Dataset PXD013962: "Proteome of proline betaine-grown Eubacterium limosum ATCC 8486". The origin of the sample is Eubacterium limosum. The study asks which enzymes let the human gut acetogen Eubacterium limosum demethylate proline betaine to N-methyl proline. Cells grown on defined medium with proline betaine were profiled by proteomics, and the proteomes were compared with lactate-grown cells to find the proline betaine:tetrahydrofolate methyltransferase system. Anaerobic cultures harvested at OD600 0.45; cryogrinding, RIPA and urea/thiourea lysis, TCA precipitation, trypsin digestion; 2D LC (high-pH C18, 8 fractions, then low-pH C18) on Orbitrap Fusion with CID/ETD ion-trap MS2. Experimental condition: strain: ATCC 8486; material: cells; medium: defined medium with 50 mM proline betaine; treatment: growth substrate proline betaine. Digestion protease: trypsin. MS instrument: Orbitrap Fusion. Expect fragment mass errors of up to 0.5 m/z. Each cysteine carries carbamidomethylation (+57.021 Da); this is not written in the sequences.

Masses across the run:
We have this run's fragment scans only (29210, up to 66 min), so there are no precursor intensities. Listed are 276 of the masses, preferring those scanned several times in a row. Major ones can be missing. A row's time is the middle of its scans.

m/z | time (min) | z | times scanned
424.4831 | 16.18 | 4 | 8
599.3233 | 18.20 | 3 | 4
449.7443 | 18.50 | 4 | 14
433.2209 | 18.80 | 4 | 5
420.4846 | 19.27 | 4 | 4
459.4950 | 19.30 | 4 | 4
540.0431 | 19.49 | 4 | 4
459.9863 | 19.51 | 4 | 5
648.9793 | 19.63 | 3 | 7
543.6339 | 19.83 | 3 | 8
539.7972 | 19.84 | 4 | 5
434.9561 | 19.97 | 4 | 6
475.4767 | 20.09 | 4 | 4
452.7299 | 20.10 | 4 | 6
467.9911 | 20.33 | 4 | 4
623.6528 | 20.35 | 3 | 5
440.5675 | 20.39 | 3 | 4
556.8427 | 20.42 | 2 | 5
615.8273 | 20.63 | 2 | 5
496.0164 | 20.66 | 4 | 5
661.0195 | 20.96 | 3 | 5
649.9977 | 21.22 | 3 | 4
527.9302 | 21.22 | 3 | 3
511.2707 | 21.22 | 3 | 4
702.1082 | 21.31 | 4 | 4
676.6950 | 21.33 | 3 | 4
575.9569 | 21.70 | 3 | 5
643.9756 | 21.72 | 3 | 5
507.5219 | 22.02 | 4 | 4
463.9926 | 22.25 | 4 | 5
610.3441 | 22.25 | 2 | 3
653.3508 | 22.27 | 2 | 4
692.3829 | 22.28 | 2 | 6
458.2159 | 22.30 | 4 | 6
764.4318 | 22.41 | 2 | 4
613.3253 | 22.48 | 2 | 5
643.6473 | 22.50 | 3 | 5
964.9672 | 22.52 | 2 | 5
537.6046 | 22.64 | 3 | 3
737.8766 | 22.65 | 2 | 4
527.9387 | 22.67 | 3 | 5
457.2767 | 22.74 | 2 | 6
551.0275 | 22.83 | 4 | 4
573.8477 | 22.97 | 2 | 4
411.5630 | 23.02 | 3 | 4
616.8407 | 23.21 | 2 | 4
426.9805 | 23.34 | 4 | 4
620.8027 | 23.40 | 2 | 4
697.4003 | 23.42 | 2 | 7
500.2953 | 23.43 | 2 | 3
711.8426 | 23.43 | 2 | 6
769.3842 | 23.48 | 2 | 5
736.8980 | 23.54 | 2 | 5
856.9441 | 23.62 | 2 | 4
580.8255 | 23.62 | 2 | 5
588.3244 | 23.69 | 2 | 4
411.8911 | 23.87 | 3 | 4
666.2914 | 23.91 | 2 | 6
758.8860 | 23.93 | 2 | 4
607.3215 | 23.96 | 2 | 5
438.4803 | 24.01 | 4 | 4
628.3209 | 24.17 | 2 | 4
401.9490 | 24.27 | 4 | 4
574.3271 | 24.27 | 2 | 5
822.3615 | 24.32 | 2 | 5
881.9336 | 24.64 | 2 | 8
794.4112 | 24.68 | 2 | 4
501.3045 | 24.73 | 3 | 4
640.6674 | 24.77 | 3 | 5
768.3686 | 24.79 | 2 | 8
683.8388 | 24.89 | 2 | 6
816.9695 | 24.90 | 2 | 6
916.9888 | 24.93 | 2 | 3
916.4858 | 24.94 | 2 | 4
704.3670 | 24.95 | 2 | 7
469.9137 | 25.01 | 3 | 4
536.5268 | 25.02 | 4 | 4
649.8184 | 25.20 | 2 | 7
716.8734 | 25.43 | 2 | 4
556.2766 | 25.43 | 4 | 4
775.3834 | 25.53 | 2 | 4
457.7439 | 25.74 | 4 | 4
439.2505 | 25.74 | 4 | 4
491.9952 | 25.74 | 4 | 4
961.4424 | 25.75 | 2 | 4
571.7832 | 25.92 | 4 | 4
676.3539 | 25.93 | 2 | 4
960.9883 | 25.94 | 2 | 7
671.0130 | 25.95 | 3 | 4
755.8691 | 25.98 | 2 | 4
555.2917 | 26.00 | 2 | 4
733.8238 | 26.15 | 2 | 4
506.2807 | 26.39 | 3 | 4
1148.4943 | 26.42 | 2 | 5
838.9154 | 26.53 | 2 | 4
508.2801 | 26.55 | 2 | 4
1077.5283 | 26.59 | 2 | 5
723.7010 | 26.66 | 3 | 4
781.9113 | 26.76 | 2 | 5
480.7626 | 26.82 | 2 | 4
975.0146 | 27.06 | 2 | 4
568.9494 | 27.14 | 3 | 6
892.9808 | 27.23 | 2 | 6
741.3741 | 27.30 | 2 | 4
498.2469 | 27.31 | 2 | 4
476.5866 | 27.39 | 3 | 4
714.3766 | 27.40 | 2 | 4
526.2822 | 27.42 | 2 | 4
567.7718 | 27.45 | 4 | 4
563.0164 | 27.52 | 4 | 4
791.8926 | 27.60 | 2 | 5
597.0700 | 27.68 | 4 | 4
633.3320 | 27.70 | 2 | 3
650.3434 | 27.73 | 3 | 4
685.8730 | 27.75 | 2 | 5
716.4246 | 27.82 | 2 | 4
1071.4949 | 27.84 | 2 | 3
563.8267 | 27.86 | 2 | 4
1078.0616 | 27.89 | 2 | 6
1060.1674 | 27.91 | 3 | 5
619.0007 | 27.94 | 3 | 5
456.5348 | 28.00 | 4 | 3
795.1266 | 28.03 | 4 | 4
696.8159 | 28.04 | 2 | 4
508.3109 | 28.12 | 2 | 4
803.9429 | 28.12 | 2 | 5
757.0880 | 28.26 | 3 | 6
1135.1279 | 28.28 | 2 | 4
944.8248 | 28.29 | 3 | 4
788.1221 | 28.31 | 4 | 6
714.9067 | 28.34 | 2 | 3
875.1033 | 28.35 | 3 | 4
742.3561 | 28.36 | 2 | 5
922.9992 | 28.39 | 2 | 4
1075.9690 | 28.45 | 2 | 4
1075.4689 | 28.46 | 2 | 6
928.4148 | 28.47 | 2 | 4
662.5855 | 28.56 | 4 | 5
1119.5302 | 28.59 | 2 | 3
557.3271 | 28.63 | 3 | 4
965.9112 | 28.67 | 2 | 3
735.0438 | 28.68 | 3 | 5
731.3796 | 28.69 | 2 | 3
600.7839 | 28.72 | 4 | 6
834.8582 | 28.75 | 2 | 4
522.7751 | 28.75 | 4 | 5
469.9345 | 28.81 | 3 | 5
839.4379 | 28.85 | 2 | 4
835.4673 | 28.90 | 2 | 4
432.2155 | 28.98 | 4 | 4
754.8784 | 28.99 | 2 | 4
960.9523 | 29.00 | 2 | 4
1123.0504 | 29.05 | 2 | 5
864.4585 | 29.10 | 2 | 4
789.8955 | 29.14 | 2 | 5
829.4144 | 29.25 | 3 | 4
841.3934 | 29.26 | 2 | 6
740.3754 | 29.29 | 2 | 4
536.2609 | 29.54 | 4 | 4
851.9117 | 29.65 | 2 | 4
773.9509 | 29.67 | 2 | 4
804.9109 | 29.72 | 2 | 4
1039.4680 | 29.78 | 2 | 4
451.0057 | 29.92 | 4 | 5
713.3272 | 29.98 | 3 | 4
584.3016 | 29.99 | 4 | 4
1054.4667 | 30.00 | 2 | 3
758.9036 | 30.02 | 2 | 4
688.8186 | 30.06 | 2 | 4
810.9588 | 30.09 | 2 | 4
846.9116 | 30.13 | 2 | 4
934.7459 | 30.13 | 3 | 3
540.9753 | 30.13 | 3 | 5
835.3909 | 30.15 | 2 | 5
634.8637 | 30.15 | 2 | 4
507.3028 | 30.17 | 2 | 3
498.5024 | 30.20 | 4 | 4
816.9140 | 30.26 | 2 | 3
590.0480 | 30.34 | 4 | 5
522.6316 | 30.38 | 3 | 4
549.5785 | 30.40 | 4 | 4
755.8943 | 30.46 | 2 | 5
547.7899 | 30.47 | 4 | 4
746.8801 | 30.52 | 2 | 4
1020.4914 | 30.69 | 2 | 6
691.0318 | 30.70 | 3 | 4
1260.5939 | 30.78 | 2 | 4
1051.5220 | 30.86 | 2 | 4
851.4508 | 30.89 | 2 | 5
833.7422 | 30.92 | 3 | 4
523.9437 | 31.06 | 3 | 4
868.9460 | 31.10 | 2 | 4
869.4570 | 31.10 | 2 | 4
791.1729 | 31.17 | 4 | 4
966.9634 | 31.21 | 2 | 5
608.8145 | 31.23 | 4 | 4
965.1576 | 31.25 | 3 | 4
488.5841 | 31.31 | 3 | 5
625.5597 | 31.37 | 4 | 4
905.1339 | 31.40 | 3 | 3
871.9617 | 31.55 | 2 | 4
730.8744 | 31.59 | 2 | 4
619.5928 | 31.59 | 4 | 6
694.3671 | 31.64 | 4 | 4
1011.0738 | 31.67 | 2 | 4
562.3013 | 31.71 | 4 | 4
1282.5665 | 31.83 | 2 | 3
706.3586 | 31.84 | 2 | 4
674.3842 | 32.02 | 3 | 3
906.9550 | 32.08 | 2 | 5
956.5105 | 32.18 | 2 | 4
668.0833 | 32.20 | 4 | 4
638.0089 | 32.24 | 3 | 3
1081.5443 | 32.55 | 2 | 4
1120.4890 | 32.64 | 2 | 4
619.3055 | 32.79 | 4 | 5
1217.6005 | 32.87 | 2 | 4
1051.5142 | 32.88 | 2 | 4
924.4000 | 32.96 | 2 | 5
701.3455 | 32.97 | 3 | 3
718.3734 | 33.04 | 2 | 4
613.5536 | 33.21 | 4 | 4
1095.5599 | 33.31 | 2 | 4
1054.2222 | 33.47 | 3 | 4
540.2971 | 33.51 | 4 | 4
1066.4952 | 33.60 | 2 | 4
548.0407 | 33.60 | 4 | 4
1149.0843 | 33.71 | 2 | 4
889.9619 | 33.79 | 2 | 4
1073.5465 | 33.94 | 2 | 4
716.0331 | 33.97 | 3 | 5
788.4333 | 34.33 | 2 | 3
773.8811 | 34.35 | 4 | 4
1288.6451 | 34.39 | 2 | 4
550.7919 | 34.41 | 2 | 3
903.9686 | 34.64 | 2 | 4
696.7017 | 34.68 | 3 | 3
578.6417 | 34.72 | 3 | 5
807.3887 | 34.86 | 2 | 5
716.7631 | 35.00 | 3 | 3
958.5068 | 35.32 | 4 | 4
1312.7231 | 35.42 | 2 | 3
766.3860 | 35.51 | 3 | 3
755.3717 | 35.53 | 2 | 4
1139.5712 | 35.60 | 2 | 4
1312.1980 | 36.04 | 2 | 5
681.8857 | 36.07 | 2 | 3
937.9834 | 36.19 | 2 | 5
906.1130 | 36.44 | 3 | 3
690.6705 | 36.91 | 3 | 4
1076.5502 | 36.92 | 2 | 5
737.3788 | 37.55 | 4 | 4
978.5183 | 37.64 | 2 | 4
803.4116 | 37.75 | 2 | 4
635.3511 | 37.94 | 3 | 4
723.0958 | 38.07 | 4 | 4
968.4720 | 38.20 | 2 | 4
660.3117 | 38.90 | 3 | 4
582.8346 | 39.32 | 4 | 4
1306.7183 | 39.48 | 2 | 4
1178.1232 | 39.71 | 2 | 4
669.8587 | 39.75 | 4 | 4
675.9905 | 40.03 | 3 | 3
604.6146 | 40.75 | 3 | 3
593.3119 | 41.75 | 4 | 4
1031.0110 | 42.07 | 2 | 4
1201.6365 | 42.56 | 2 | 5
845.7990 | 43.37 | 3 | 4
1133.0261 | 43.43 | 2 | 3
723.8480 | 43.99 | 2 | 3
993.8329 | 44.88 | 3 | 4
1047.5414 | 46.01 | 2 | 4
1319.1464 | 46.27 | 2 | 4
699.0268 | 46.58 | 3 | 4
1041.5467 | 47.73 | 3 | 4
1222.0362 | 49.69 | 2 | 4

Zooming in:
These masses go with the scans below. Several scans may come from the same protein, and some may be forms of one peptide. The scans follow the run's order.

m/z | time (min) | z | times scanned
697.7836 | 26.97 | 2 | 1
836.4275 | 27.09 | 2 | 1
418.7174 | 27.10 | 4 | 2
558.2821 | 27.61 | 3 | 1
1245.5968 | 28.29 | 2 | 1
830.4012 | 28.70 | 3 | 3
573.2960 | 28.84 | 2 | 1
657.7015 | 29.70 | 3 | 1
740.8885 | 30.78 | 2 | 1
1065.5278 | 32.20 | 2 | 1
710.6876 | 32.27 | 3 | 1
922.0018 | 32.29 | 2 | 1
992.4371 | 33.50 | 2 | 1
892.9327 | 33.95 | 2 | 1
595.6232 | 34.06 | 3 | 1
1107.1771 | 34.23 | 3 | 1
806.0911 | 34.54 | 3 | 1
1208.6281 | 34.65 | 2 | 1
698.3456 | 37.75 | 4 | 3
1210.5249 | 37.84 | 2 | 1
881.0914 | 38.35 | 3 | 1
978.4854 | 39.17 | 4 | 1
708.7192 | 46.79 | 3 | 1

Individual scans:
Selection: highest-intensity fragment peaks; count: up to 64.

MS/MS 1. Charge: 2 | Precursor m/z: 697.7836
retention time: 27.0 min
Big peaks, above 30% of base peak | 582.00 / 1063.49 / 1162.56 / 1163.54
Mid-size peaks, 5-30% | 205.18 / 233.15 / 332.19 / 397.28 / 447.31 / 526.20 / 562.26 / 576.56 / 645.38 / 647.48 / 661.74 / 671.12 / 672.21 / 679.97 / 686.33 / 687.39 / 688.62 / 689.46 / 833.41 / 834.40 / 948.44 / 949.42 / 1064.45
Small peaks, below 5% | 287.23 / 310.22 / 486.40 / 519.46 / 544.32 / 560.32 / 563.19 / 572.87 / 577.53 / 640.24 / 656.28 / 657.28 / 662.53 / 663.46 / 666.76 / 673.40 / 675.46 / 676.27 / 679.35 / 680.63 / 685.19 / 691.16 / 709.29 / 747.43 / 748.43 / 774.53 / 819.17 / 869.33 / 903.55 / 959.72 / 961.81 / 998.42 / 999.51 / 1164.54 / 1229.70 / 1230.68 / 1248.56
Ion assignments: 310.22: y2 +YK, 397.28: y3 +S, 526.20: y4 +E, 686.33: y5 +C, 833.41: y6 +F, 948.44: y7 +D, 1063.49: y8 +D, 1162.56: y9 +V, 582.00: y9++, 647.48: y10++ +M, 233.15: b2 +TM, 332.19: b3 +V, 447.31: b4 +D, 562.26: b5 +D, 709.29: b6 +F, 869.33: b7 +C, 998.42: b8 +E, 1248.56: b10 +SY, 544.32: b5-H2O, 205.18: a2, 688.62: prec-H2O++, 563.19: b5 13C, 687.39: y5 13C, 834.40: y6 13C, 949.42: y7 13C, 999.51: b8 13C, 1064.45: y8 13C, 1163.54: y9 13C
Possible identities:
#1 TMVDDFCESYK [secure]
From: M18 family aminopeptidase (B2M23_19795, A0AAC9QXN0)

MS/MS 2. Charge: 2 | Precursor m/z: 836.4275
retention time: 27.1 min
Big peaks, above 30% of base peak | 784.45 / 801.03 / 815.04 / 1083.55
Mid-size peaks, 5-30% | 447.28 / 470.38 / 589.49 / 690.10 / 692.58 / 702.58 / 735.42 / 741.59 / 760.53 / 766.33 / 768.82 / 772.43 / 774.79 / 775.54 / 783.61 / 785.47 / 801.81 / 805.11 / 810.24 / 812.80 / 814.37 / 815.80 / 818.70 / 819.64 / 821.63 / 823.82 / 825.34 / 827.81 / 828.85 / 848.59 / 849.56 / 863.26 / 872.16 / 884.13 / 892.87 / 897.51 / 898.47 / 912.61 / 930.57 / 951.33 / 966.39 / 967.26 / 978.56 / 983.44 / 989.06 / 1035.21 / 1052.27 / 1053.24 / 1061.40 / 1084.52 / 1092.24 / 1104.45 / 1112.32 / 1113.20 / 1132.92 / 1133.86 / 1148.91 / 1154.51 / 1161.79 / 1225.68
Ion assignments: 447.28: y4, 760.53: y7 +ALE, 897.51: y8 +H, 1083.55: y9 +W, 1154.51: y10 +A, 772.43: y13++ +FEL, 589.49: b5, 775.54: b6 +W, 912.61: b7 +H, 983.44: b8 +A, 1225.68: b10 +LE, 966.39: b8-NH3, 898.47: y8 13C, 1084.52: y9 13C
Possible identities:
#1 KFELAWHALENGEK [secure]
From: M18 family aminopeptidase (B2M23_19795, A0AAC9QXN0)

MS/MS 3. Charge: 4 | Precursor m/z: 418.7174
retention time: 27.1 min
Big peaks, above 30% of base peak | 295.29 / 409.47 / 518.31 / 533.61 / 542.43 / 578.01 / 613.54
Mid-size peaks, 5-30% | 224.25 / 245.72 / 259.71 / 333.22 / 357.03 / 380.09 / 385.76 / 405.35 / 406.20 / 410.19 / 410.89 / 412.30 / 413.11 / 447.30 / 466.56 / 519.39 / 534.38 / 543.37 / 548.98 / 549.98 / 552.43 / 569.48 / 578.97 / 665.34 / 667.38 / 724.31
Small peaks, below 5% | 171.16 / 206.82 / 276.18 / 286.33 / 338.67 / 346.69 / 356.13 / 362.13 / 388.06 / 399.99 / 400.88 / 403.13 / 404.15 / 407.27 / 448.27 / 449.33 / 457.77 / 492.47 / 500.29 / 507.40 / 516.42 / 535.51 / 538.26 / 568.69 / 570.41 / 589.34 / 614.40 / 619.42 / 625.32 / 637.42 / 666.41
Ion assignments: 333.22: y3 +GEK, 447.30: y4 +N, 542.43: y9++, 578.01: y10++ +A, 385.76: y10+++, 405.35: b3 +KFE, 518.31: b4 +L, 589.34: b5 +A, 295.29: b5++, 548.98: b9++, 613.54: b10++ +E, 409.47: b10+++, 406.20: b3 13C, 448.27: y4 13C, 519.39: b4 13C
Possible identities:
#1 KFELAWHALENGEK [secure]
From: M18 family aminopeptidase (B2M23_19795, A0AAC9QXN0)

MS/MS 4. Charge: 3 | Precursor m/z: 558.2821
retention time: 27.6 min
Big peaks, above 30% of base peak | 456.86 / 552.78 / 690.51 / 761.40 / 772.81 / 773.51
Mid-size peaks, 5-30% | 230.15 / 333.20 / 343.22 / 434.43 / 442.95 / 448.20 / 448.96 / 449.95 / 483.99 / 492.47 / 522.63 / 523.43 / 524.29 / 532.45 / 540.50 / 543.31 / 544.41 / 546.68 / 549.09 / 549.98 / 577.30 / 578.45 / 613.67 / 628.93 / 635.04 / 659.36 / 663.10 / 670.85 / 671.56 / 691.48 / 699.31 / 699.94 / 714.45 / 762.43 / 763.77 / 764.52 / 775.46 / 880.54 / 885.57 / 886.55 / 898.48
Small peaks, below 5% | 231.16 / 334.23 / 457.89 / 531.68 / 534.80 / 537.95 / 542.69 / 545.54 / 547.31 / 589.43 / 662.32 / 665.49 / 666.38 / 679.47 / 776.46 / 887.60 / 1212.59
Against scan 3, the neutral mass is about 0.98 Da heavier. Recurring here: that scan's b5, b9++, b10++, y3, y9++ and y10++.
Ion assignments: 333.20: y3 +GEK, 448.20: y4 +N(deam), 577.30: y5 +E, 761.40: y7 +AL, 898.48: y8 +H, 449.95: y8++, 542.69: y9++ +W, 578.45: y10++ +A, 635.04: y11++ +L, 772.81: y13++ +FE, 589.43: b5, 775.46: b6 +W, 456.86: b7++ +H, 492.47: b8++ +A, 549.09: b9++ +L, 613.67: b10++ +E, 670.85: b11++ +N(deam), 699.31: y12++ or b12++, 763.77: b13++ or y13-H2O++, 762.43: y7 13C, 776.46: b6 13C
Possible identities:
#1 KFELAWHALEN(deam)GEK [secure]
From: M18 family aminopeptidase (B2M23_19795, A0AAC9QXN0)

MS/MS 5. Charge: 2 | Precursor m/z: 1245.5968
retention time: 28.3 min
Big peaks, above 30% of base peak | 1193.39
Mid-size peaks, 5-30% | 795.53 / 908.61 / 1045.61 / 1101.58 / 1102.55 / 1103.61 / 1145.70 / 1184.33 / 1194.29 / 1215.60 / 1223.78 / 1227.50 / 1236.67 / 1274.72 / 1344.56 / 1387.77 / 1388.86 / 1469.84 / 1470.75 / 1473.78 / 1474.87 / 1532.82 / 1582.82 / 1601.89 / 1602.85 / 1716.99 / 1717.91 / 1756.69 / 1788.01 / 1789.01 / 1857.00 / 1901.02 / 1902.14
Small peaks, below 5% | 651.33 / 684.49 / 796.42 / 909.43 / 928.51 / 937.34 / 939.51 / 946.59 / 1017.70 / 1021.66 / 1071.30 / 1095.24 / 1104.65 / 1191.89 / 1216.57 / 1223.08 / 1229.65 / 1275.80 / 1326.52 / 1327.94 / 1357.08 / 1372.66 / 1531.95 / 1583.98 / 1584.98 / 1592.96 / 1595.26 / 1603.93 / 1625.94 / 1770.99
Ion assignments: 651.33: y6, 795.53: y8 +GS, 1045.61: y10 +SY, 1102.55: y11 +G, 1215.60: y12 +I, 1473.78: y14 +EE, 1601.89: y15 +K, 1716.99: y16 +D, 1788.01: y17 +A, 1901.02: y18 +L, 1145.70: b10, 1274.72: b11 +E, 1387.77: b12 +I, 1531.95: b14 +GS, 684.49: b6-H2O, 1103.61: y11 13C, 1216.57: y12 13C, 1275.80: b11 13C, 1388.86: b12 13C, 1474.87: y14 13C, 1602.85: y15 13C, 1717.91: y16 13C, 1789.01: y17 13C, 1902.14: y18 13C
Possible identities:
#1 TLCTILADKEEIGSYGSTGMQSK isolated at M+1 [secure]
From: M18 family aminopeptidase (B2M23_19795, A0AAC9QXN0)

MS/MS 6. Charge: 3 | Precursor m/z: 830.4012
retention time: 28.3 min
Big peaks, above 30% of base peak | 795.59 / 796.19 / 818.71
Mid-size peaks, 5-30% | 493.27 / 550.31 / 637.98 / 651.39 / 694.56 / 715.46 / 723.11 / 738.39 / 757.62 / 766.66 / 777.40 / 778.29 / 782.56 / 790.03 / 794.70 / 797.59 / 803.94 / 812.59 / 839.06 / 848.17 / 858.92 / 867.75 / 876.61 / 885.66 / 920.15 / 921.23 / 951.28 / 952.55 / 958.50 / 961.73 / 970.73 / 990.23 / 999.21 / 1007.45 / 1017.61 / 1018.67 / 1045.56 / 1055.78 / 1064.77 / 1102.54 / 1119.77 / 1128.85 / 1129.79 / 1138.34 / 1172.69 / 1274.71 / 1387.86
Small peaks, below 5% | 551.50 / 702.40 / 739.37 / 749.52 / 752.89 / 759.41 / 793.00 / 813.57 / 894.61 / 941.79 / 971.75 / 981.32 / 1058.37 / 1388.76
Ion assignments: 493.27: y4, 550.31: y5 +G, 651.39: y6 +T, 738.39: y7 +S, 795.59: y8 +G, 958.50: y9 +Y, 1045.56: y10 +S, 1102.54: y11 +G, 858.92: y16++, 894.61: y17++ +A, 951.28: y18++ +L, 1007.45: y19++ +I, 702.40: b6, 1274.71: b11, 637.98: b11++, 1387.86: b12 +I, 694.56: b12++, 723.11: b13++ +G, 766.66: b14++ +S, 848.17: b15++ +Y, 876.61: b16++ +G, 920.15: b17++ +S, 970.73: b18++ +T, 1064.77: b20++ +GM, 1128.85: b21++ +Q, 777.40: y8-H2O, 757.62: b14-H2O++, 839.06: b15-H2O++, 961.73: b18-H2O++, 1055.78: b20-H2O++, 551.50: y5 13C, 739.37: y7 13C, 778.29: y8-H2O 13C, 1388.76: b12 13C
Possible identities:
#1 TLCTILADKEEIGSYGSTGMQSK [secure]
From: M18 family aminopeptidase (B2M23_19795, A0AAC9QXN0)

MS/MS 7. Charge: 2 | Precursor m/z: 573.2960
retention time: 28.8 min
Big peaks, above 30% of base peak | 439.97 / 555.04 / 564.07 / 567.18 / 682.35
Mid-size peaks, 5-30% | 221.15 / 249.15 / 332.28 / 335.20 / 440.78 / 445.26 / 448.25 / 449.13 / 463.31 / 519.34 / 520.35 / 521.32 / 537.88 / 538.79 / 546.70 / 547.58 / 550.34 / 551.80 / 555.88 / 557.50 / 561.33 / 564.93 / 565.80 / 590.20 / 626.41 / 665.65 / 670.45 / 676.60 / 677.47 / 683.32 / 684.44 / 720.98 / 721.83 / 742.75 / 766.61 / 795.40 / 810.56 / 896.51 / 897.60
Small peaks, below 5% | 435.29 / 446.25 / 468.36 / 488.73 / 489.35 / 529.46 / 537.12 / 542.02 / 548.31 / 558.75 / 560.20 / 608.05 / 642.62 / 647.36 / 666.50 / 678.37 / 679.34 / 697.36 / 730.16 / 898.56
Ion assignments: 335.20: y2 +CR, 448.25: y3 +L, 519.34: y4 +A, 682.35: y5 +Y, 795.40: y6 +L, 896.51: y7 +T, 249.15: b2 +FT, 463.31: b4 +TL, 626.41: b5 +Y, 697.36: b6 +A, 810.56: b7 +L, 439.97: y7-H2O++, 332.28: b3-H2O, 445.26: b4-H2O, 679.34: b6-H2O, 221.15: a2, 435.29: a4, 564.07: prec-H2O++, 446.25: b4-H2O 13C, 520.35: y4 13C, 683.32: y5 13C, 897.60: y7 13C
Possible identities:
#1 FTTLYALCR isolated at M+1 [secure]
From: Transcriptional regulator (B2M23_19630, A0AAC9QXW4)

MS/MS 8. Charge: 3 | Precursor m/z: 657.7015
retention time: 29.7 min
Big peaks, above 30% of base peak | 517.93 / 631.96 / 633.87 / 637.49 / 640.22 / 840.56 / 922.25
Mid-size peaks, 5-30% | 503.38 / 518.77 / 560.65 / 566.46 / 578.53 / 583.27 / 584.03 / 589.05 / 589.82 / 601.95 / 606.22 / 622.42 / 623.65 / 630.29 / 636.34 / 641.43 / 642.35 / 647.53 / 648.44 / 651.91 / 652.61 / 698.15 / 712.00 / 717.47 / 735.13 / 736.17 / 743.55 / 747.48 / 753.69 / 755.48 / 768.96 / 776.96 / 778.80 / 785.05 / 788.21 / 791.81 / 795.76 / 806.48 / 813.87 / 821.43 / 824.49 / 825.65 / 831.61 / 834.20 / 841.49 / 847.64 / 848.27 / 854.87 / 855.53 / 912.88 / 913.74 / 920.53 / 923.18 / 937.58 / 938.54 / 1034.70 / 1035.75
Ion assignments: 503.38: y5, 640.22: y6 +H, 753.69: y7 +L, 824.49: y8 +A, 633.87: y12++, 840.56: y15++ +QWV, 922.25: y16++ +Y, 606.22: b4, 806.48: b6 +VT, 735.13: b12++, 622.42: y6-H2O, 517.93: y10++ or b8++, 937.58: b7 or y9, 1034.70: y10 or b8, 651.91: prec-H2O+++, 825.65: y8 13C
Possible identities:
#1 KYQWVTMPLALHGTVVK [secure]
From: M18 family aminopeptidase (B2M23_19795, A0AAC9QXN0)

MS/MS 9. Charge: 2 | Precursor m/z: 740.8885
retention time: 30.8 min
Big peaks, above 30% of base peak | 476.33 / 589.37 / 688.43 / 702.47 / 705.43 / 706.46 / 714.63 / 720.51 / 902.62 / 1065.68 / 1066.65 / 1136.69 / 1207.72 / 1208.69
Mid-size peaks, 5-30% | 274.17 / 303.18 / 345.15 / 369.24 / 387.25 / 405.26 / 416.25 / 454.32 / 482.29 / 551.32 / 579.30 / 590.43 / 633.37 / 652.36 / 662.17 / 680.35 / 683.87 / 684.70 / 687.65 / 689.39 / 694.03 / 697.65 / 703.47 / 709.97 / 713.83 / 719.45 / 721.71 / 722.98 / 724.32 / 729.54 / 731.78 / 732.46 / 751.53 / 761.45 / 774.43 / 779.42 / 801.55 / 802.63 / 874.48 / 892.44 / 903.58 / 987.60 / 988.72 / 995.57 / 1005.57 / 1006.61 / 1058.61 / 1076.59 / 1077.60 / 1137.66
Ion assignments: 405.26: y3 +EEK, 476.33: y4 +A, 589.37: y5 +L, 702.47: y6 +L, 801.55: y7 +V, 902.62: y8 +T, 1065.68: y9 +Y, 1136.69: y10 +A, 1207.72: y11 +A, 274.17: b2 +LC, 345.15: b3 +A, 416.25: b4 +A, 579.30: b5 +Y, 680.35: b6 +T, 779.42: b7 +V, 892.44: b8 +L, 1005.57: b9 +L, 1076.59: b10 +A, 387.25: y3-H2O, 761.45: b7-H2O, 874.48: b8-H2O, 987.60: b9-H2O, 1058.61: b10-H2O, 551.32: a5, 652.36: a6, 590.43: y5 13C, 703.47: y6 13C, 802.63: y7 13C, 903.58: y8 13C, 988.72: b9-H2O 13C, 1006.61: b9 13C, 1066.65: y9 13C, 1077.60: b10 13C, 1137.66: y10 13C, 1208.69: y11 13C
Possible identities:
#1 LCAAYTVLLAEEK [secure]
From: M18 family aminopeptidase (B2M23_19795, A0AAC9QXN0)

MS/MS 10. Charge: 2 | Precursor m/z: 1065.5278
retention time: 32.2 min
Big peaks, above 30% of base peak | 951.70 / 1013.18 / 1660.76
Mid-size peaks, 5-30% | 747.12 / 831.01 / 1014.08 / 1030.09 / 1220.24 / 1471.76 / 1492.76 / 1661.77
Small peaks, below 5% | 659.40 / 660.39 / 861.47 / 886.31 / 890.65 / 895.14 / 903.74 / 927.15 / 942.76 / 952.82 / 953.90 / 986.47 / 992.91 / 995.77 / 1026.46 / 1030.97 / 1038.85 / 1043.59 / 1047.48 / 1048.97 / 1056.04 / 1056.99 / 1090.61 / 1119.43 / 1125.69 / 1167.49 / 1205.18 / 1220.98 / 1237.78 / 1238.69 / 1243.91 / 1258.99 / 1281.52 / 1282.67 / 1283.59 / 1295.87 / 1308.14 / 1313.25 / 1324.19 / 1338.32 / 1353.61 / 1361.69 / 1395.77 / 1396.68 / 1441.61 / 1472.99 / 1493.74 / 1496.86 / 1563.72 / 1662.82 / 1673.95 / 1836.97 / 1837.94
Ion assignments: 659.40: y5, 861.47: y7 +SD, 1119.43: y9 +EE, 1282.67: y10 +Y, 1492.76: y12 +PL, 747.12: y12++, 1563.72: y13 +A, 1660.76: y14 +P, 831.01: y14++, 895.14: y15++ +K, 951.70: y16++ +L, 1471.76: b13, 1673.95: b15 +MA, 1836.97: b16 +Y, 660.39: y5 13C, 1283.59: y10 13C, 1493.74: y12 13C, 1661.77: y14 13C, 1837.94: b16 13C
Possible identities:
#1 LDLKPAPLYEESDMAYFK [secure]
From: M18 family aminopeptidase (B2M23_19795, A0AAC9QXN0)

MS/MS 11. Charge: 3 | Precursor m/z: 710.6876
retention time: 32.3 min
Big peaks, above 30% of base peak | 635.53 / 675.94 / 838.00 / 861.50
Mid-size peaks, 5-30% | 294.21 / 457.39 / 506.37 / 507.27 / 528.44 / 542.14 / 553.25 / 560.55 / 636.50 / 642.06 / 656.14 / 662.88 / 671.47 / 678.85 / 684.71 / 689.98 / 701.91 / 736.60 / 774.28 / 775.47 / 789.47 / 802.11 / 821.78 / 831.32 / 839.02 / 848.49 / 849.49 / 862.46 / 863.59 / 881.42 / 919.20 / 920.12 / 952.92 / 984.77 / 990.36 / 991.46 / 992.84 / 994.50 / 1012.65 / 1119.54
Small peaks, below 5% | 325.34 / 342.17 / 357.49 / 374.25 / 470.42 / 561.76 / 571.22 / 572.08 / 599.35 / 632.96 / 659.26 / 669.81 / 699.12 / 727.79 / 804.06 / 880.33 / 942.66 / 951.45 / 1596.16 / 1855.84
The same neutral mass as scan 10, at another charge and at about the same time. Shared peaks include that scan's y5, y7, y9 and y16++.
Ion assignments: 294.21: y2 +FK, 457.39: y3 +Y, 528.44: y4 +A, 659.26: y5 +M, 774.28: y6 +D, 861.50: y7 +S, 990.36: y8 +E, 1119.54: y9 +E, 560.55: y9++, 642.06: y10++ +Y, 951.45: y16++, 342.17: b3 +LDL, 470.42: b4 +K, 848.49: b8, 506.37: b9++ +Y, 635.53: b11++ +EE, 678.85: b12++ +S, 736.60: b13++ +D, 802.11: b14++ +M, 919.20: b16++ +AY, 992.84: b17++ +F, 632.96: y10-H2O++, 942.66: y16-H2O++, 994.50: b9-NH3, 775.47: y6 13C, 849.49: b8 13C, 862.46: y7 13C, 991.46: y8 13C
Possible identities:
#1 LDLKPAPLYEESDMAYFK [secure]
From: M18 family aminopeptidase (B2M23_19795, A0AAC9QXN0)

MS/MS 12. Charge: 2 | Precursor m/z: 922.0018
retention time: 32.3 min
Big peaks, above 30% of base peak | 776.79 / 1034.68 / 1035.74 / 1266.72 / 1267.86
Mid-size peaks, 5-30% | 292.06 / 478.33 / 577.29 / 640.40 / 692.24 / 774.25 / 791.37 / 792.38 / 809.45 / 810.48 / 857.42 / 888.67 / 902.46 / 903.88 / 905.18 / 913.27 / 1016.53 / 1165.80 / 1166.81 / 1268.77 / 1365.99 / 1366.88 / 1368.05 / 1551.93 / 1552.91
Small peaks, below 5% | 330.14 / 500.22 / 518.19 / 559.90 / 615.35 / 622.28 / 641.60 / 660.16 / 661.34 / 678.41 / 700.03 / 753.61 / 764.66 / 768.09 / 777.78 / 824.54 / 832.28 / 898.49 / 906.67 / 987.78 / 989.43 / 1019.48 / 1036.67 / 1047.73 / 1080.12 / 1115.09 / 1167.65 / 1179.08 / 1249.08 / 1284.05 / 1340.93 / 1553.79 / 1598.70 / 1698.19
Relative to scan 8, the neutral mass is about 128.09 Da lighter. Shared peaks include that scan's y6, y7 and y8. Moved by the same mass, divided by the ion's charge: scan 8's b4 to 478.33 (b3 here), b6 to 678.41 (b5 here), y15++ to 776.79 (y14++ here).
Ion assignments: 640.40: y6, 753.61: y7 +L, 824.54: y8 +A, 1034.68: y10 +PL, 1165.80: y11 +M, 1266.72: y12 +T, 1365.99: y13 +V, 1551.93: y14 +W, 776.79: y14++, 292.06: b2 +YQ, 478.33: b3 +W, 577.29: b4 +V, 678.41: b5 +T, 809.45: b6 +M, 1019.48: b8 +PL, 791.37: b6-H2O, 792.38: b6-NH3, 913.27: prec-H2O++, 641.60: y6 13C, 1035.74: y10 13C, 1166.81: y11 13C, 1267.86: y12 13C, 1552.91: y14 13C
Possible identities:
#1 YQWVTMPLALHGTVVK [secure]
From: M18 family aminopeptidase (B2M23_19795, A0AAC9QXN0)

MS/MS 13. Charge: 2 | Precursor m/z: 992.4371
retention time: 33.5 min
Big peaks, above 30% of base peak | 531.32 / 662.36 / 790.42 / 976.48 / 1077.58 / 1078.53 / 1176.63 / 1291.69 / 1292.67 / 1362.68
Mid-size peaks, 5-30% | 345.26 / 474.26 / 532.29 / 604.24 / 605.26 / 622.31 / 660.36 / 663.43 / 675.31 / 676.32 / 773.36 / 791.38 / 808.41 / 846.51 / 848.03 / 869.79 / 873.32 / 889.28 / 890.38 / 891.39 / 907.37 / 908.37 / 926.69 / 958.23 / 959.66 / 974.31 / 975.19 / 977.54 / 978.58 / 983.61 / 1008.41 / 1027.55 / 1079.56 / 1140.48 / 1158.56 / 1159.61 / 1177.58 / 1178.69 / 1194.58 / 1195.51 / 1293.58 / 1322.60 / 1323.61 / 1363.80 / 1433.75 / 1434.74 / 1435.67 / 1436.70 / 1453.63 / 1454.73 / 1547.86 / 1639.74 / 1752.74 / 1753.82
Ion assignments: 345.26: y3 +LGR, 474.26: y4 +E, 531.32: y5 +G, 662.36: y6 +M, 790.42: y7 +Q, 976.48: y8 +W, 1077.58: y9 +T, 1176.63: y10 +V, 1291.69: y11 +D, 1362.68: y12 +A, 1433.75: y13 +A, 1547.86: y14 +N, 848.03: y15++ +F, 622.31: b5, 808.41: b7 +AD, 907.37: b8 +V, 1008.41: b9 +T, 1194.58: b10 +W, 1322.60: b11 +Q, 1453.63: b12 +M, 1639.74: b14 +GE, 1752.74: b15 +L, 773.36: y7-NH3, 1158.56: y10-H2O, 604.24: b5-H2O, 675.31: b6-H2O, 676.32: b6-NH3, 890.38: b8-NH3, 1435.67: b12-H2O, 983.61: prec-H2O++, 532.29: y5 13C, 663.43: y6 13C, 891.39: b8-NH3 13C, 908.37: b8 13C, 977.54: y8 13C, 1078.53: y9 13C, 1177.58: y10 13C, 1292.67: y11 13C, 1323.61: b11 13C, 1363.80: y12 13C, 1434.74: y13 13C, 1436.70: b12-H2O 13C, 1454.73: b12 13C, 1753.82: b15 13C
Possible identities:
#1 ECFNAADVTWQMGELGR [secure]
From: M18 family aminopeptidase (B2M23_19795, A0AAC9QXN0)

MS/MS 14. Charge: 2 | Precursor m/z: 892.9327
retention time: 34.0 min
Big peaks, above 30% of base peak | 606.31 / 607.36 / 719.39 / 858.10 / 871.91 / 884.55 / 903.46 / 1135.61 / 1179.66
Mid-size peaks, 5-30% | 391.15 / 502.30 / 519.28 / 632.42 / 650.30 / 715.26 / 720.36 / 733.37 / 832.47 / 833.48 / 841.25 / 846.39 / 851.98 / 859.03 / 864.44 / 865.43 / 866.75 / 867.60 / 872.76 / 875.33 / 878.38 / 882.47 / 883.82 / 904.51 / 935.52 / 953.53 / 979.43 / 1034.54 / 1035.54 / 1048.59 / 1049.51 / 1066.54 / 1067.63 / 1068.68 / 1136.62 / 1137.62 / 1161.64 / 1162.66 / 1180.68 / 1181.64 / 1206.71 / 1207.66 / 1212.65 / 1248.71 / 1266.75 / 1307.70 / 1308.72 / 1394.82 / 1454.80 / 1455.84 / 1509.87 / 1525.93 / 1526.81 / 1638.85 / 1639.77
Ion assignments: 391.15: y3 +DEK, 519.28: y4 +Q, 606.31: y5 +S, 719.39: y6 +L, 832.47: y7 +I, 903.46: y8 +A, 1034.54: y9 +M, 1135.61: y10 +T, 1206.71: y11 +A, 1307.70: y12 +T, 1454.80: y13 +F, 1525.93: y14 +A, 650.30: b6, 882.47: b8 +TM, 953.53: b9 +A, 1066.54: b10 +I, 1179.66: b11 +L, 1266.75: b12 +S, 1394.82: b13 +Q, 1509.87: b14 +D, 1638.85: b15 +E, 502.30: y4-NH3, 632.42: b6-H2O, 733.37: b7-H2O, 864.44: b8-H2O, 935.52: b9-H2O, 1048.59: b10-H2O, 1161.64: b11-H2O, 1248.71: b12-H2O, 883.82: prec-H2O++, 607.36: y5 13C, 720.36: y6 13C, 833.48: y7 13C, 865.43: b8-H2O 13C, 904.51: y8 13C, 1035.54: y9 13C, 1049.51: b10-H2O 13C, 1067.63: b10 13C, 1136.62: y10 13C, 1180.68: b11 13C, 1207.66: y11 13C, 1308.72: y12 13C, 1455.84: y13 13C, 1526.81: y14 13C, 1639.77: b15 13C
Possible identities:
#1 VCAFTATMAILSQDEK [secure]
From: M18 family aminopeptidase (B2M23_19795, A0AAC9QXN0)

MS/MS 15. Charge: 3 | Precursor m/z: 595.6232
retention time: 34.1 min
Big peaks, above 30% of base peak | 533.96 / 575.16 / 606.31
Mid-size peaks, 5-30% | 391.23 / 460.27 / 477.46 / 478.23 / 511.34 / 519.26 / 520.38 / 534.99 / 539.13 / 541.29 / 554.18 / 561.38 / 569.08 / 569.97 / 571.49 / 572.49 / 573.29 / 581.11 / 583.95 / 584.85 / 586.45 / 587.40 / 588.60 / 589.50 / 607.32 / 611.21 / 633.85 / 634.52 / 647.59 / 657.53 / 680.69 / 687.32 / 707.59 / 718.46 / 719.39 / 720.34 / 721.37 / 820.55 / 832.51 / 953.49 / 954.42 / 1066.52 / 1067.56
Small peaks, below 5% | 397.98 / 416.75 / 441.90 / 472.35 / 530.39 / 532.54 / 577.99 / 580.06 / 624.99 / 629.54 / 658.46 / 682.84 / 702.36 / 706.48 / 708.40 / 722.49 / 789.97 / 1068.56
Same neutral mass as scan 14, at another charge and at about the same time. The peaks in common include that scan's b9, b10, y3, y4, y5, y6 and y7.
Ion assignments: 391.23: y3 +DEK, 519.26: y4 +Q, 606.31: y5 +S, 719.39: y6 +L, 832.51: y7 +I, 953.49: b9, 477.46: b9++, 1066.52: b10 +I, 533.96: b10++, 633.85: b12++ +LS, 702.36: y6-NH3, 460.27: b4-H2O, 520.38: y4 13C, 607.32: y5 13C, 720.34: y6 13C, 954.42: b9 13C, 1067.56: b10 13C
Possible identities:
#1 VCAFTATMAILSQDEK [probable]
From: M18 family aminopeptidase (B2M23_19795, A0AAC9QXN0)

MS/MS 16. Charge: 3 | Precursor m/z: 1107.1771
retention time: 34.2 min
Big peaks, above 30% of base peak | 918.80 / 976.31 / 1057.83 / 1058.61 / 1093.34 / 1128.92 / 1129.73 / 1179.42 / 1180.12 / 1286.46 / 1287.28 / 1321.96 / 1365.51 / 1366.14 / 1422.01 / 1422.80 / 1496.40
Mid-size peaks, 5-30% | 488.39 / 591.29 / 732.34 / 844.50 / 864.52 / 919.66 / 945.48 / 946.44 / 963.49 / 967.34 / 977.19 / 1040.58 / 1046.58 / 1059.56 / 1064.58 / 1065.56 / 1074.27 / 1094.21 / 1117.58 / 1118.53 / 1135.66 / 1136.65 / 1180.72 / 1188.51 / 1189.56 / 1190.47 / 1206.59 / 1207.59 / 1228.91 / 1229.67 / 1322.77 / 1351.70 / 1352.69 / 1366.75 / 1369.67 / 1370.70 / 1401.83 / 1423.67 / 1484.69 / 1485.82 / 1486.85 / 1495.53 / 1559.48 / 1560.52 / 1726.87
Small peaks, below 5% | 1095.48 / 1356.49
Ion assignments: 1095.48: y10, 918.80: y17++, 976.31: y18++ +D, 1057.83: y19++ +Y, 1093.34: y20++ +A, 1128.92: y21++ +A, 1179.42: y22++ +T, 1228.91: y23++ +V, 1286.46: y24++ +D, 1321.96: y25++ +A, 1422.01: y27++ +LS, 1495.53: y28++ +F, 1040.58: y29+++ +E, 591.29: b5, 864.52: b8 +SAD, 1064.58: b10 +VT, 1135.66: b11 +A, 1206.59: b12 +A, 1369.67: b13 +Y, 1484.69: b14 +D, 732.34: b7-NH3, 945.48: b9-H2O, 1046.58: b10-H2O, 1117.58: b11-H2O, 1118.53: b11-NH3, 1188.51: b12-H2O, 1351.70: b13-H2O, 1352.69: b13-NH3, 963.49: b9 or y9-NH3, 1365.51: b25++ or y26++, 1065.56: b10 13C, 1136.65: b11 13C, 1207.59: b12 13C, 1485.82: b14 13C
Possible identities:
#1 NSEFLSADVTAAYDPNFSGTHDLYNAPFAGK [secure]
From: M18 family aminopeptidase (B2M23_19795, A0AAC9QXN0)

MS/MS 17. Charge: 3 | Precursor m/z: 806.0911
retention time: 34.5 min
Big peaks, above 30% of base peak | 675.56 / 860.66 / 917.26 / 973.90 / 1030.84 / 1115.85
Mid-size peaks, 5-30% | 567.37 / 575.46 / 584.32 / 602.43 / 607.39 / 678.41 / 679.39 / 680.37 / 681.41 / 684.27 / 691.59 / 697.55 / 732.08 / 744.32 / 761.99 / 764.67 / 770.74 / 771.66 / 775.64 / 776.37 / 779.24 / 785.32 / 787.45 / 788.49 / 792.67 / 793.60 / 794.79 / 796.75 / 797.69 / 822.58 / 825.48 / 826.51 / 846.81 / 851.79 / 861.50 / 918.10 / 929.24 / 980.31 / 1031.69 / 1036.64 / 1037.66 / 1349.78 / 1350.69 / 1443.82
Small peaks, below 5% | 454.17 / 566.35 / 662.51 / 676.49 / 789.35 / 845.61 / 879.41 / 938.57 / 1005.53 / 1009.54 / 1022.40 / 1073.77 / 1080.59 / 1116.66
Ion assignments: 602.43: y6, 845.61: y8 +KD, 1349.78: y12, 675.56: y12++, 732.08: y13++ +I, 775.64: y14++ +S, 860.66: y16++ +IG, 917.26: y17++ +I, 973.90: y18++ +L, 1030.84: y19++ +N, 1115.85: y21++ +GL, 744.32: y21+++, 787.45: y22+++ +E, 697.55: b7, 454.17: b5-NH3, 566.35: b6-H2O, 567.37: b6-NH3, 680.37: b7-NH3, 681.41: b7-NH3 13C
Possible identities:
#1 GEGLNLIIGSIPYEDKDIGDAVK [probable]
From: M18 family aminopeptidase (B2M23_19795, A0AAC9QXN0)

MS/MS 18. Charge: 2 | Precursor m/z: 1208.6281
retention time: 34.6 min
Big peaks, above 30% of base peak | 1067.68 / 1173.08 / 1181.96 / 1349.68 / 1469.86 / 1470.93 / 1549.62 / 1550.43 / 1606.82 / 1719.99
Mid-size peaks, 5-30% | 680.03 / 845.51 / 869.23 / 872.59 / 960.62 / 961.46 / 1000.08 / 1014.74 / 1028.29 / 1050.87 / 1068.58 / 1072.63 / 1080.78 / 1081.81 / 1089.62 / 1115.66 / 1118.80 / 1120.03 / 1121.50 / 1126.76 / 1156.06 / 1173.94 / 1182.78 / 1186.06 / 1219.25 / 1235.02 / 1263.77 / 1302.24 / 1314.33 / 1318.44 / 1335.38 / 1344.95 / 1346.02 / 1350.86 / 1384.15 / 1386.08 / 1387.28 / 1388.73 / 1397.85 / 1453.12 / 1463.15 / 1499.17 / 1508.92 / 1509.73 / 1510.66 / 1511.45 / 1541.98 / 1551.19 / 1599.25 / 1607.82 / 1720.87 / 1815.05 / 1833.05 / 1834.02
The same neutral mass as scan 17, in a different charge state and at about the same time. Shared peaks include scan 17's y8, y12 and y21++.
Ion assignments: 845.51: y8, 960.62: y9 +D, 1089.62: y10 +E, 1349.68: y12 +PY, 1549.62: y14 +SI, 1606.82: y15 +G, 1719.99: y16 +I, 1833.05: y17 +I, 1115.66: y21++, 1067.68: b11, 1815.05: b17, 961.46: y9 13C, 1068.58: b11 13C, 1350.86: y12 13C, 1550.43: y14 13C, 1607.82: y15 13C, 1720.87: y16 13C, 1834.02: y17 13C
Possible identities:
#1 GEGLNLIIGSIPYEDKDIGDAVK [secure]
From: M18 family aminopeptidase (B2M23_19795, A0AAC9QXN0)

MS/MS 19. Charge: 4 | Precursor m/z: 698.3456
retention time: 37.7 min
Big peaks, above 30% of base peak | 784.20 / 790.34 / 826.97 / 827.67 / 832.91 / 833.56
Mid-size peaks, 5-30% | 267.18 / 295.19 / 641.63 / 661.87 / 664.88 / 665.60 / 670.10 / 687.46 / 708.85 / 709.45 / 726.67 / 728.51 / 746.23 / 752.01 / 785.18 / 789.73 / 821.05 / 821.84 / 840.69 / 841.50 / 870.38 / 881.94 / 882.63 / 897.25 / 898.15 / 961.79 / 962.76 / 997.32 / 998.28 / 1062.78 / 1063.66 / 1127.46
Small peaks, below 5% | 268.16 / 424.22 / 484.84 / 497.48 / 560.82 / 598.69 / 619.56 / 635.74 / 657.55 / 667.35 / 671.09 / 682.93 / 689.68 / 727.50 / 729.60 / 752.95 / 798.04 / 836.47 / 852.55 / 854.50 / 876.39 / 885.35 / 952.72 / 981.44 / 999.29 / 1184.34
Ion assignments: 728.51: y6, 670.10: y11++, 784.20: y13++ +DL, 840.69: y14++ +I, 897.25: y15++ +L, 961.79: y16++ +E, 997.32: y17++ +A, 1062.78: y18++ +M, 708.85: y18+++, 752.01: y19+++ +E, 1184.34: y20++ +N, 789.73: y20+++, 881.94: y22+++ +FE, 295.19: b2 +FF, 424.22: b3 +E, 667.35: b5 +NE, 826.97: y21-H2O+++, 981.44: b8-NH3, 267.18: a2, 726.67: y12++ or b12++, 832.91: y21+++ or b14-H2O++, 729.60: y6 13C
Possible identities:
#1 FFENEMAELIDLTEDHKPELTLR [secure]
From: M18 family aminopeptidase (B2M23_19795, A0AAC9QXN0)

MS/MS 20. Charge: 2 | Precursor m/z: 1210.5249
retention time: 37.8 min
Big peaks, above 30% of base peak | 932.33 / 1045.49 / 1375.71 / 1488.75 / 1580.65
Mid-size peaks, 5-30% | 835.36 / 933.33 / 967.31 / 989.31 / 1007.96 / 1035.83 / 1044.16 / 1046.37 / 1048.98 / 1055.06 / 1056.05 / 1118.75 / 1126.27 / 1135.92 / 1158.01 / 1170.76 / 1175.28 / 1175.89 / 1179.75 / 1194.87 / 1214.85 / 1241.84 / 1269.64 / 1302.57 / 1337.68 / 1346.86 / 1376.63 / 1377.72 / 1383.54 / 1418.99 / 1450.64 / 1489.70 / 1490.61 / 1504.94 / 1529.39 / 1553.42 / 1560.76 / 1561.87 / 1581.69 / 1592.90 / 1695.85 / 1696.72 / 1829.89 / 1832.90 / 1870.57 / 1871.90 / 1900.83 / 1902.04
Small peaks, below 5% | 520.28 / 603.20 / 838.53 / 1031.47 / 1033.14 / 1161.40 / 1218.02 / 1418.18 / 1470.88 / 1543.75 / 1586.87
Ion assignments: 520.28: y5, 835.36: y8 +DEA, 932.33: y9 +P, 1045.49: y10 +I, 1337.68: y12 +EY, 1450.64: y13 +L, 1832.90: y17, 1375.71: b12, 1488.75: b13 +I, 1829.89: b16 +PDE, 1900.83: b17 +A, 1470.88: b13-H2O, 933.33: y9 13C, 1046.37: y10 13C, 1376.63: b12 13C, 1489.70: b13 13C
Possible identities:
#1 ALDCQPGDILEYIPDEAPDSSD [favoured]
#2 ALDCQPGDLLEYIPDEDPDSSA [outside chance]
Different peptides fit this precursor.
From: Transcriptional regulator (B2M23_19630, A0AAC9QXW4), if the peptide is right

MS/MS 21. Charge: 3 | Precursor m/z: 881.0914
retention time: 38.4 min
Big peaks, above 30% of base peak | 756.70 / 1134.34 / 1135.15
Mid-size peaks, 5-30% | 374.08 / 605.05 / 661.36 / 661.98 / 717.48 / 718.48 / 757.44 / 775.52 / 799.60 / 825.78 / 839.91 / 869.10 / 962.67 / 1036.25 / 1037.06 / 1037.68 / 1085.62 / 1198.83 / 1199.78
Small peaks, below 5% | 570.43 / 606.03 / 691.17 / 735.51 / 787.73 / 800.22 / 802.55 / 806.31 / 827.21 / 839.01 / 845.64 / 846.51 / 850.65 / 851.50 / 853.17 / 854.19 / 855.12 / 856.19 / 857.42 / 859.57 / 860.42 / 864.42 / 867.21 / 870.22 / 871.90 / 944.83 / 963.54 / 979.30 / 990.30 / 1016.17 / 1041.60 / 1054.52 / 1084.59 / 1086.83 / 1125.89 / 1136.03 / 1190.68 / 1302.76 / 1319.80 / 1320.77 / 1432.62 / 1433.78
Ion assignments: 605.05: y10++, 661.36: y11++ +L, 775.52: y13++ +DL, 825.78: y14++ +T, 962.67: y16++ +CI, 1036.25: y17++ +F, 1085.62: y18++ +V, 1134.34: y19++ +P, 1198.83: y20++ +E, 799.60: y20+++, 374.08: b3 +DEE, 570.43: b5 +PV, 990.30: b8 +FCI, 1432.62: b12, 756.70: y19+++ or b13-H2O++
Possible identities:
#1 DEEPVFCITDLLPHLSQEQNQK isolated at M+1 [probable]
From: M18 family aminopeptidase (B2M23_19795, A0AAC9QXN0)

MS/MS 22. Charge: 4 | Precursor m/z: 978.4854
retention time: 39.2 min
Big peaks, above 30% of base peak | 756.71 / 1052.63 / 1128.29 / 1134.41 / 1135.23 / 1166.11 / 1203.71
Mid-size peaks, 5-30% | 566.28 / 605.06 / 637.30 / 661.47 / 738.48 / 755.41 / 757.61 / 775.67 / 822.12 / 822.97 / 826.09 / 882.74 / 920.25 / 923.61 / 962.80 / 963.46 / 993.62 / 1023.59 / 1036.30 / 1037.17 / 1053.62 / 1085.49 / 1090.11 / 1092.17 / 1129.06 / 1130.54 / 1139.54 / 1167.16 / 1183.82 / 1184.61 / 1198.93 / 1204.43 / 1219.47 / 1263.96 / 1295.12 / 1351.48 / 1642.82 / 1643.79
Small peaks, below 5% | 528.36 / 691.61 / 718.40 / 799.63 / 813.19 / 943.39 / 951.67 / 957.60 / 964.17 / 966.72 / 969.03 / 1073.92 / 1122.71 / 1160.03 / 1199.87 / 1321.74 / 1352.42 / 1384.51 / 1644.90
Ion assignments: 605.06: y10++, 1321.74: y11 +L, 661.47: y11++, 826.09: y14++ +TDL, 882.74: y15++ +I, 962.80: y16++ +C, 1036.30: y17++ +F, 1085.49: y18++ +V, 1134.41: y19++ +P, 756.71: y19+++, 1198.93: y20++ +E, 799.63: y20+++, 923.61: y23+++ +KDE, 1023.59: y26+++ +LGE, 1052.63: y27+++ +S, 1090.11: y28+++ +I, 1128.29: y29+++ +N, 1203.71: y31+++ +II, 528.36: b5, 755.41: b7 +NI, 1642.82: b15, 822.12: b15++, 920.25: b17++ +PV, 993.62: b18++ +F, 1295.12: b23++, 1351.48: b24++ +L, 738.48: b7-NH3, 1643.79: b15 13C
Possible identities:
#1 DGEIINISLGEKDEEPVFCITDLLPHLSQEQNQK isolated at M+2 [uncertain]
#2 DGEILNISLGEKDEEPVFCITDLLPHLSQEQNQK isolated at M+2 [uncertain]
#3 DGEIIN(deam)ISLGEKDEEPVFCITDLLPHLSQEQNQK isolated at M+1 [outside chance]
#4 DGEIINISLGEKDEEPVFCITDLLPHLSQEQN(deam)QK isolated at M+1 [outside chance]
From: M18 family aminopeptidase (B2M23_19795, A0AAC9QXN0)

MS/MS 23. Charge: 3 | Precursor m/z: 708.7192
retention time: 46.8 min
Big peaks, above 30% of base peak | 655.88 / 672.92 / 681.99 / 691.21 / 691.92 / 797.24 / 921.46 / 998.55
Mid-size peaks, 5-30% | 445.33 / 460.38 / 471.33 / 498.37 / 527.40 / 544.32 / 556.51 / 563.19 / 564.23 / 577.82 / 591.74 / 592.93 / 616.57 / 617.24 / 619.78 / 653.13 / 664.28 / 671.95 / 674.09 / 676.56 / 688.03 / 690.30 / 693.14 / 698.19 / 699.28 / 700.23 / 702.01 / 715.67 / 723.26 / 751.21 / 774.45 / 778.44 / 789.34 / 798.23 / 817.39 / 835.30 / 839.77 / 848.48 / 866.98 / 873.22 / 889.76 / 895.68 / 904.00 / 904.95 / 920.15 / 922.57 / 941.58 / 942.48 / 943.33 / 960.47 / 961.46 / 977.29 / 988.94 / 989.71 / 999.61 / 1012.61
Ion assignments: 445.33: y4, 544.32: y5 +V, 691.21: y6 +F, 778.44: y7 +S, 941.58: y8 +Y, 471.33: y8++, 998.55: y9 +G, 556.51: y10++ +I, 977.29: y17++, 563.19: b10++, 591.74: b11++ +G, 904.00: b16++, 960.47: b17++ +L, 988.94: b18++ +G, 527.40: b5 or y5-NH3, 1012.61: b9 or y18++, 942.48: y8 13C, 999.61: y9 13C
Possible identities:
#1 VALNEKDEIIGYSFVQLGK isolated at M+1 [probable]
From: NifU homolog involved in Fe-S cluster formation (B2M23_11430, A0AAC9W3I2)

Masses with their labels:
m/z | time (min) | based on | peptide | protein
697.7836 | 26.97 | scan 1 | TMVDDFCESYK | M18 family aminopeptidase (A0AAC9QXN0)
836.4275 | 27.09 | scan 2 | KFELAWHALENGEK | M18 family aminopeptidase (A0AAC9QXN0)
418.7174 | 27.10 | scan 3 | KFELAWHALENGEK | M18 family aminopeptidase (A0AAC9QXN0)
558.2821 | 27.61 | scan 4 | KFELAWHALEN(deam)GEK | M18 family aminopeptidase (A0AAC9QXN0)
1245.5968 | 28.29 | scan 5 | TLCTILADKEEIGSYGSTGMQSK isolated at M+1 | M18 family aminopeptidase (A0AAC9QXN0)
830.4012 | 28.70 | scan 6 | TLCTILADKEEIGSYGSTGMQSK | M18 family aminopeptidase (A0AAC9QXN0)
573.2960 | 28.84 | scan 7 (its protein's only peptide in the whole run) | FTTLYALCR isolated at M+1 | Transcriptional regulator (A0AAC9QXW4) (rests on one peptide)
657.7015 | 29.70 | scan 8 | KYQWVTMPLALHGTVVK | M18 family aminopeptidase (A0AAC9QXN0)
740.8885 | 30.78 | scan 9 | LCAAYTVLLAEEK | M18 family aminopeptidase (A0AAC9QXN0)
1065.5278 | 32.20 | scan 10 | LDLKPAPLYEESDMAYFK | M18 family aminopeptidase (A0AAC9QXN0)
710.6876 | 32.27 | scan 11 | LDLKPAPLYEESDMAYFK | M18 family aminopeptidase (A0AAC9QXN0)
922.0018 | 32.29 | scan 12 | YQWVTMPLALHGTVVK | M18 family aminopeptidase (A0AAC9QXN0)
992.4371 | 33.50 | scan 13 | ECFNAADVTWQMGELGR | M18 family aminopeptidase (A0AAC9QXN0)
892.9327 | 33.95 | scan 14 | VCAFTATMAILSQDEK | M18 family aminopeptidase (A0AAC9QXN0)
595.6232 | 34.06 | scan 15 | VCAFTATMAILSQDEK | M18 family aminopeptidase (A0AAC9QXN0)
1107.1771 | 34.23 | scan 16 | NSEFLSADVTAAYDPNFSGTHDLYNAPFAGK | M18 family aminopeptidase (A0AAC9QXN0)
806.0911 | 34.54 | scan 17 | GEGLNLIIGSIPYEDKDIGDAVK | M18 family aminopeptidase (A0AAC9QXN0)
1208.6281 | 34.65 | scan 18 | GEGLNLIIGSIPYEDKDIGDAVK | M18 family aminopeptidase (A0AAC9QXN0)
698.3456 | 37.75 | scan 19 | FFENEMAELIDLTEDHKPELTLR | M18 family aminopeptidase (A0AAC9QXN0)
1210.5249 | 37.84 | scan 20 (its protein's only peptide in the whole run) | ALDCQPGDILEYIPDEAPDSSD (uncertain) | Transcriptional regulator (A0AAC9QXW4), if the peptide is right (rests on one peptide)
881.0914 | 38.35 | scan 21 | DEEPVFCITDLLPHLSQEQNQK isolated at M+1 | M18 family aminopeptidase (A0AAC9QXN0)
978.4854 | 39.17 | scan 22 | DGEIINISLGEKDEEPVFCITDLLPHLSQEQNQK isolated at M+2 (I or L uncertain) | M18 family aminopeptidase (A0AAC9QXN0)
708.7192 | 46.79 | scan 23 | VALNEKDEIIGYSFVQLGK isolated at M+1 | NifU homolog involved in Fe-S cluster formation (A0AAC9W3I2)

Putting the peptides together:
- Scans 1, 2, 3, 4, 5, 6, 8, 9, 10, 11, 12, 13, 14, 15, 16, 17, 18, 19, 21 and 22: 14 peptides of M18 family aminopeptidase (B2M23_19795, A0AAC9QXN0). These scans cover residues 19-43, 54-66, 121-138, 147-163, 165-198, 206-228, 278-293, 299-344, 349-379 and 408-424 of its 480 residues.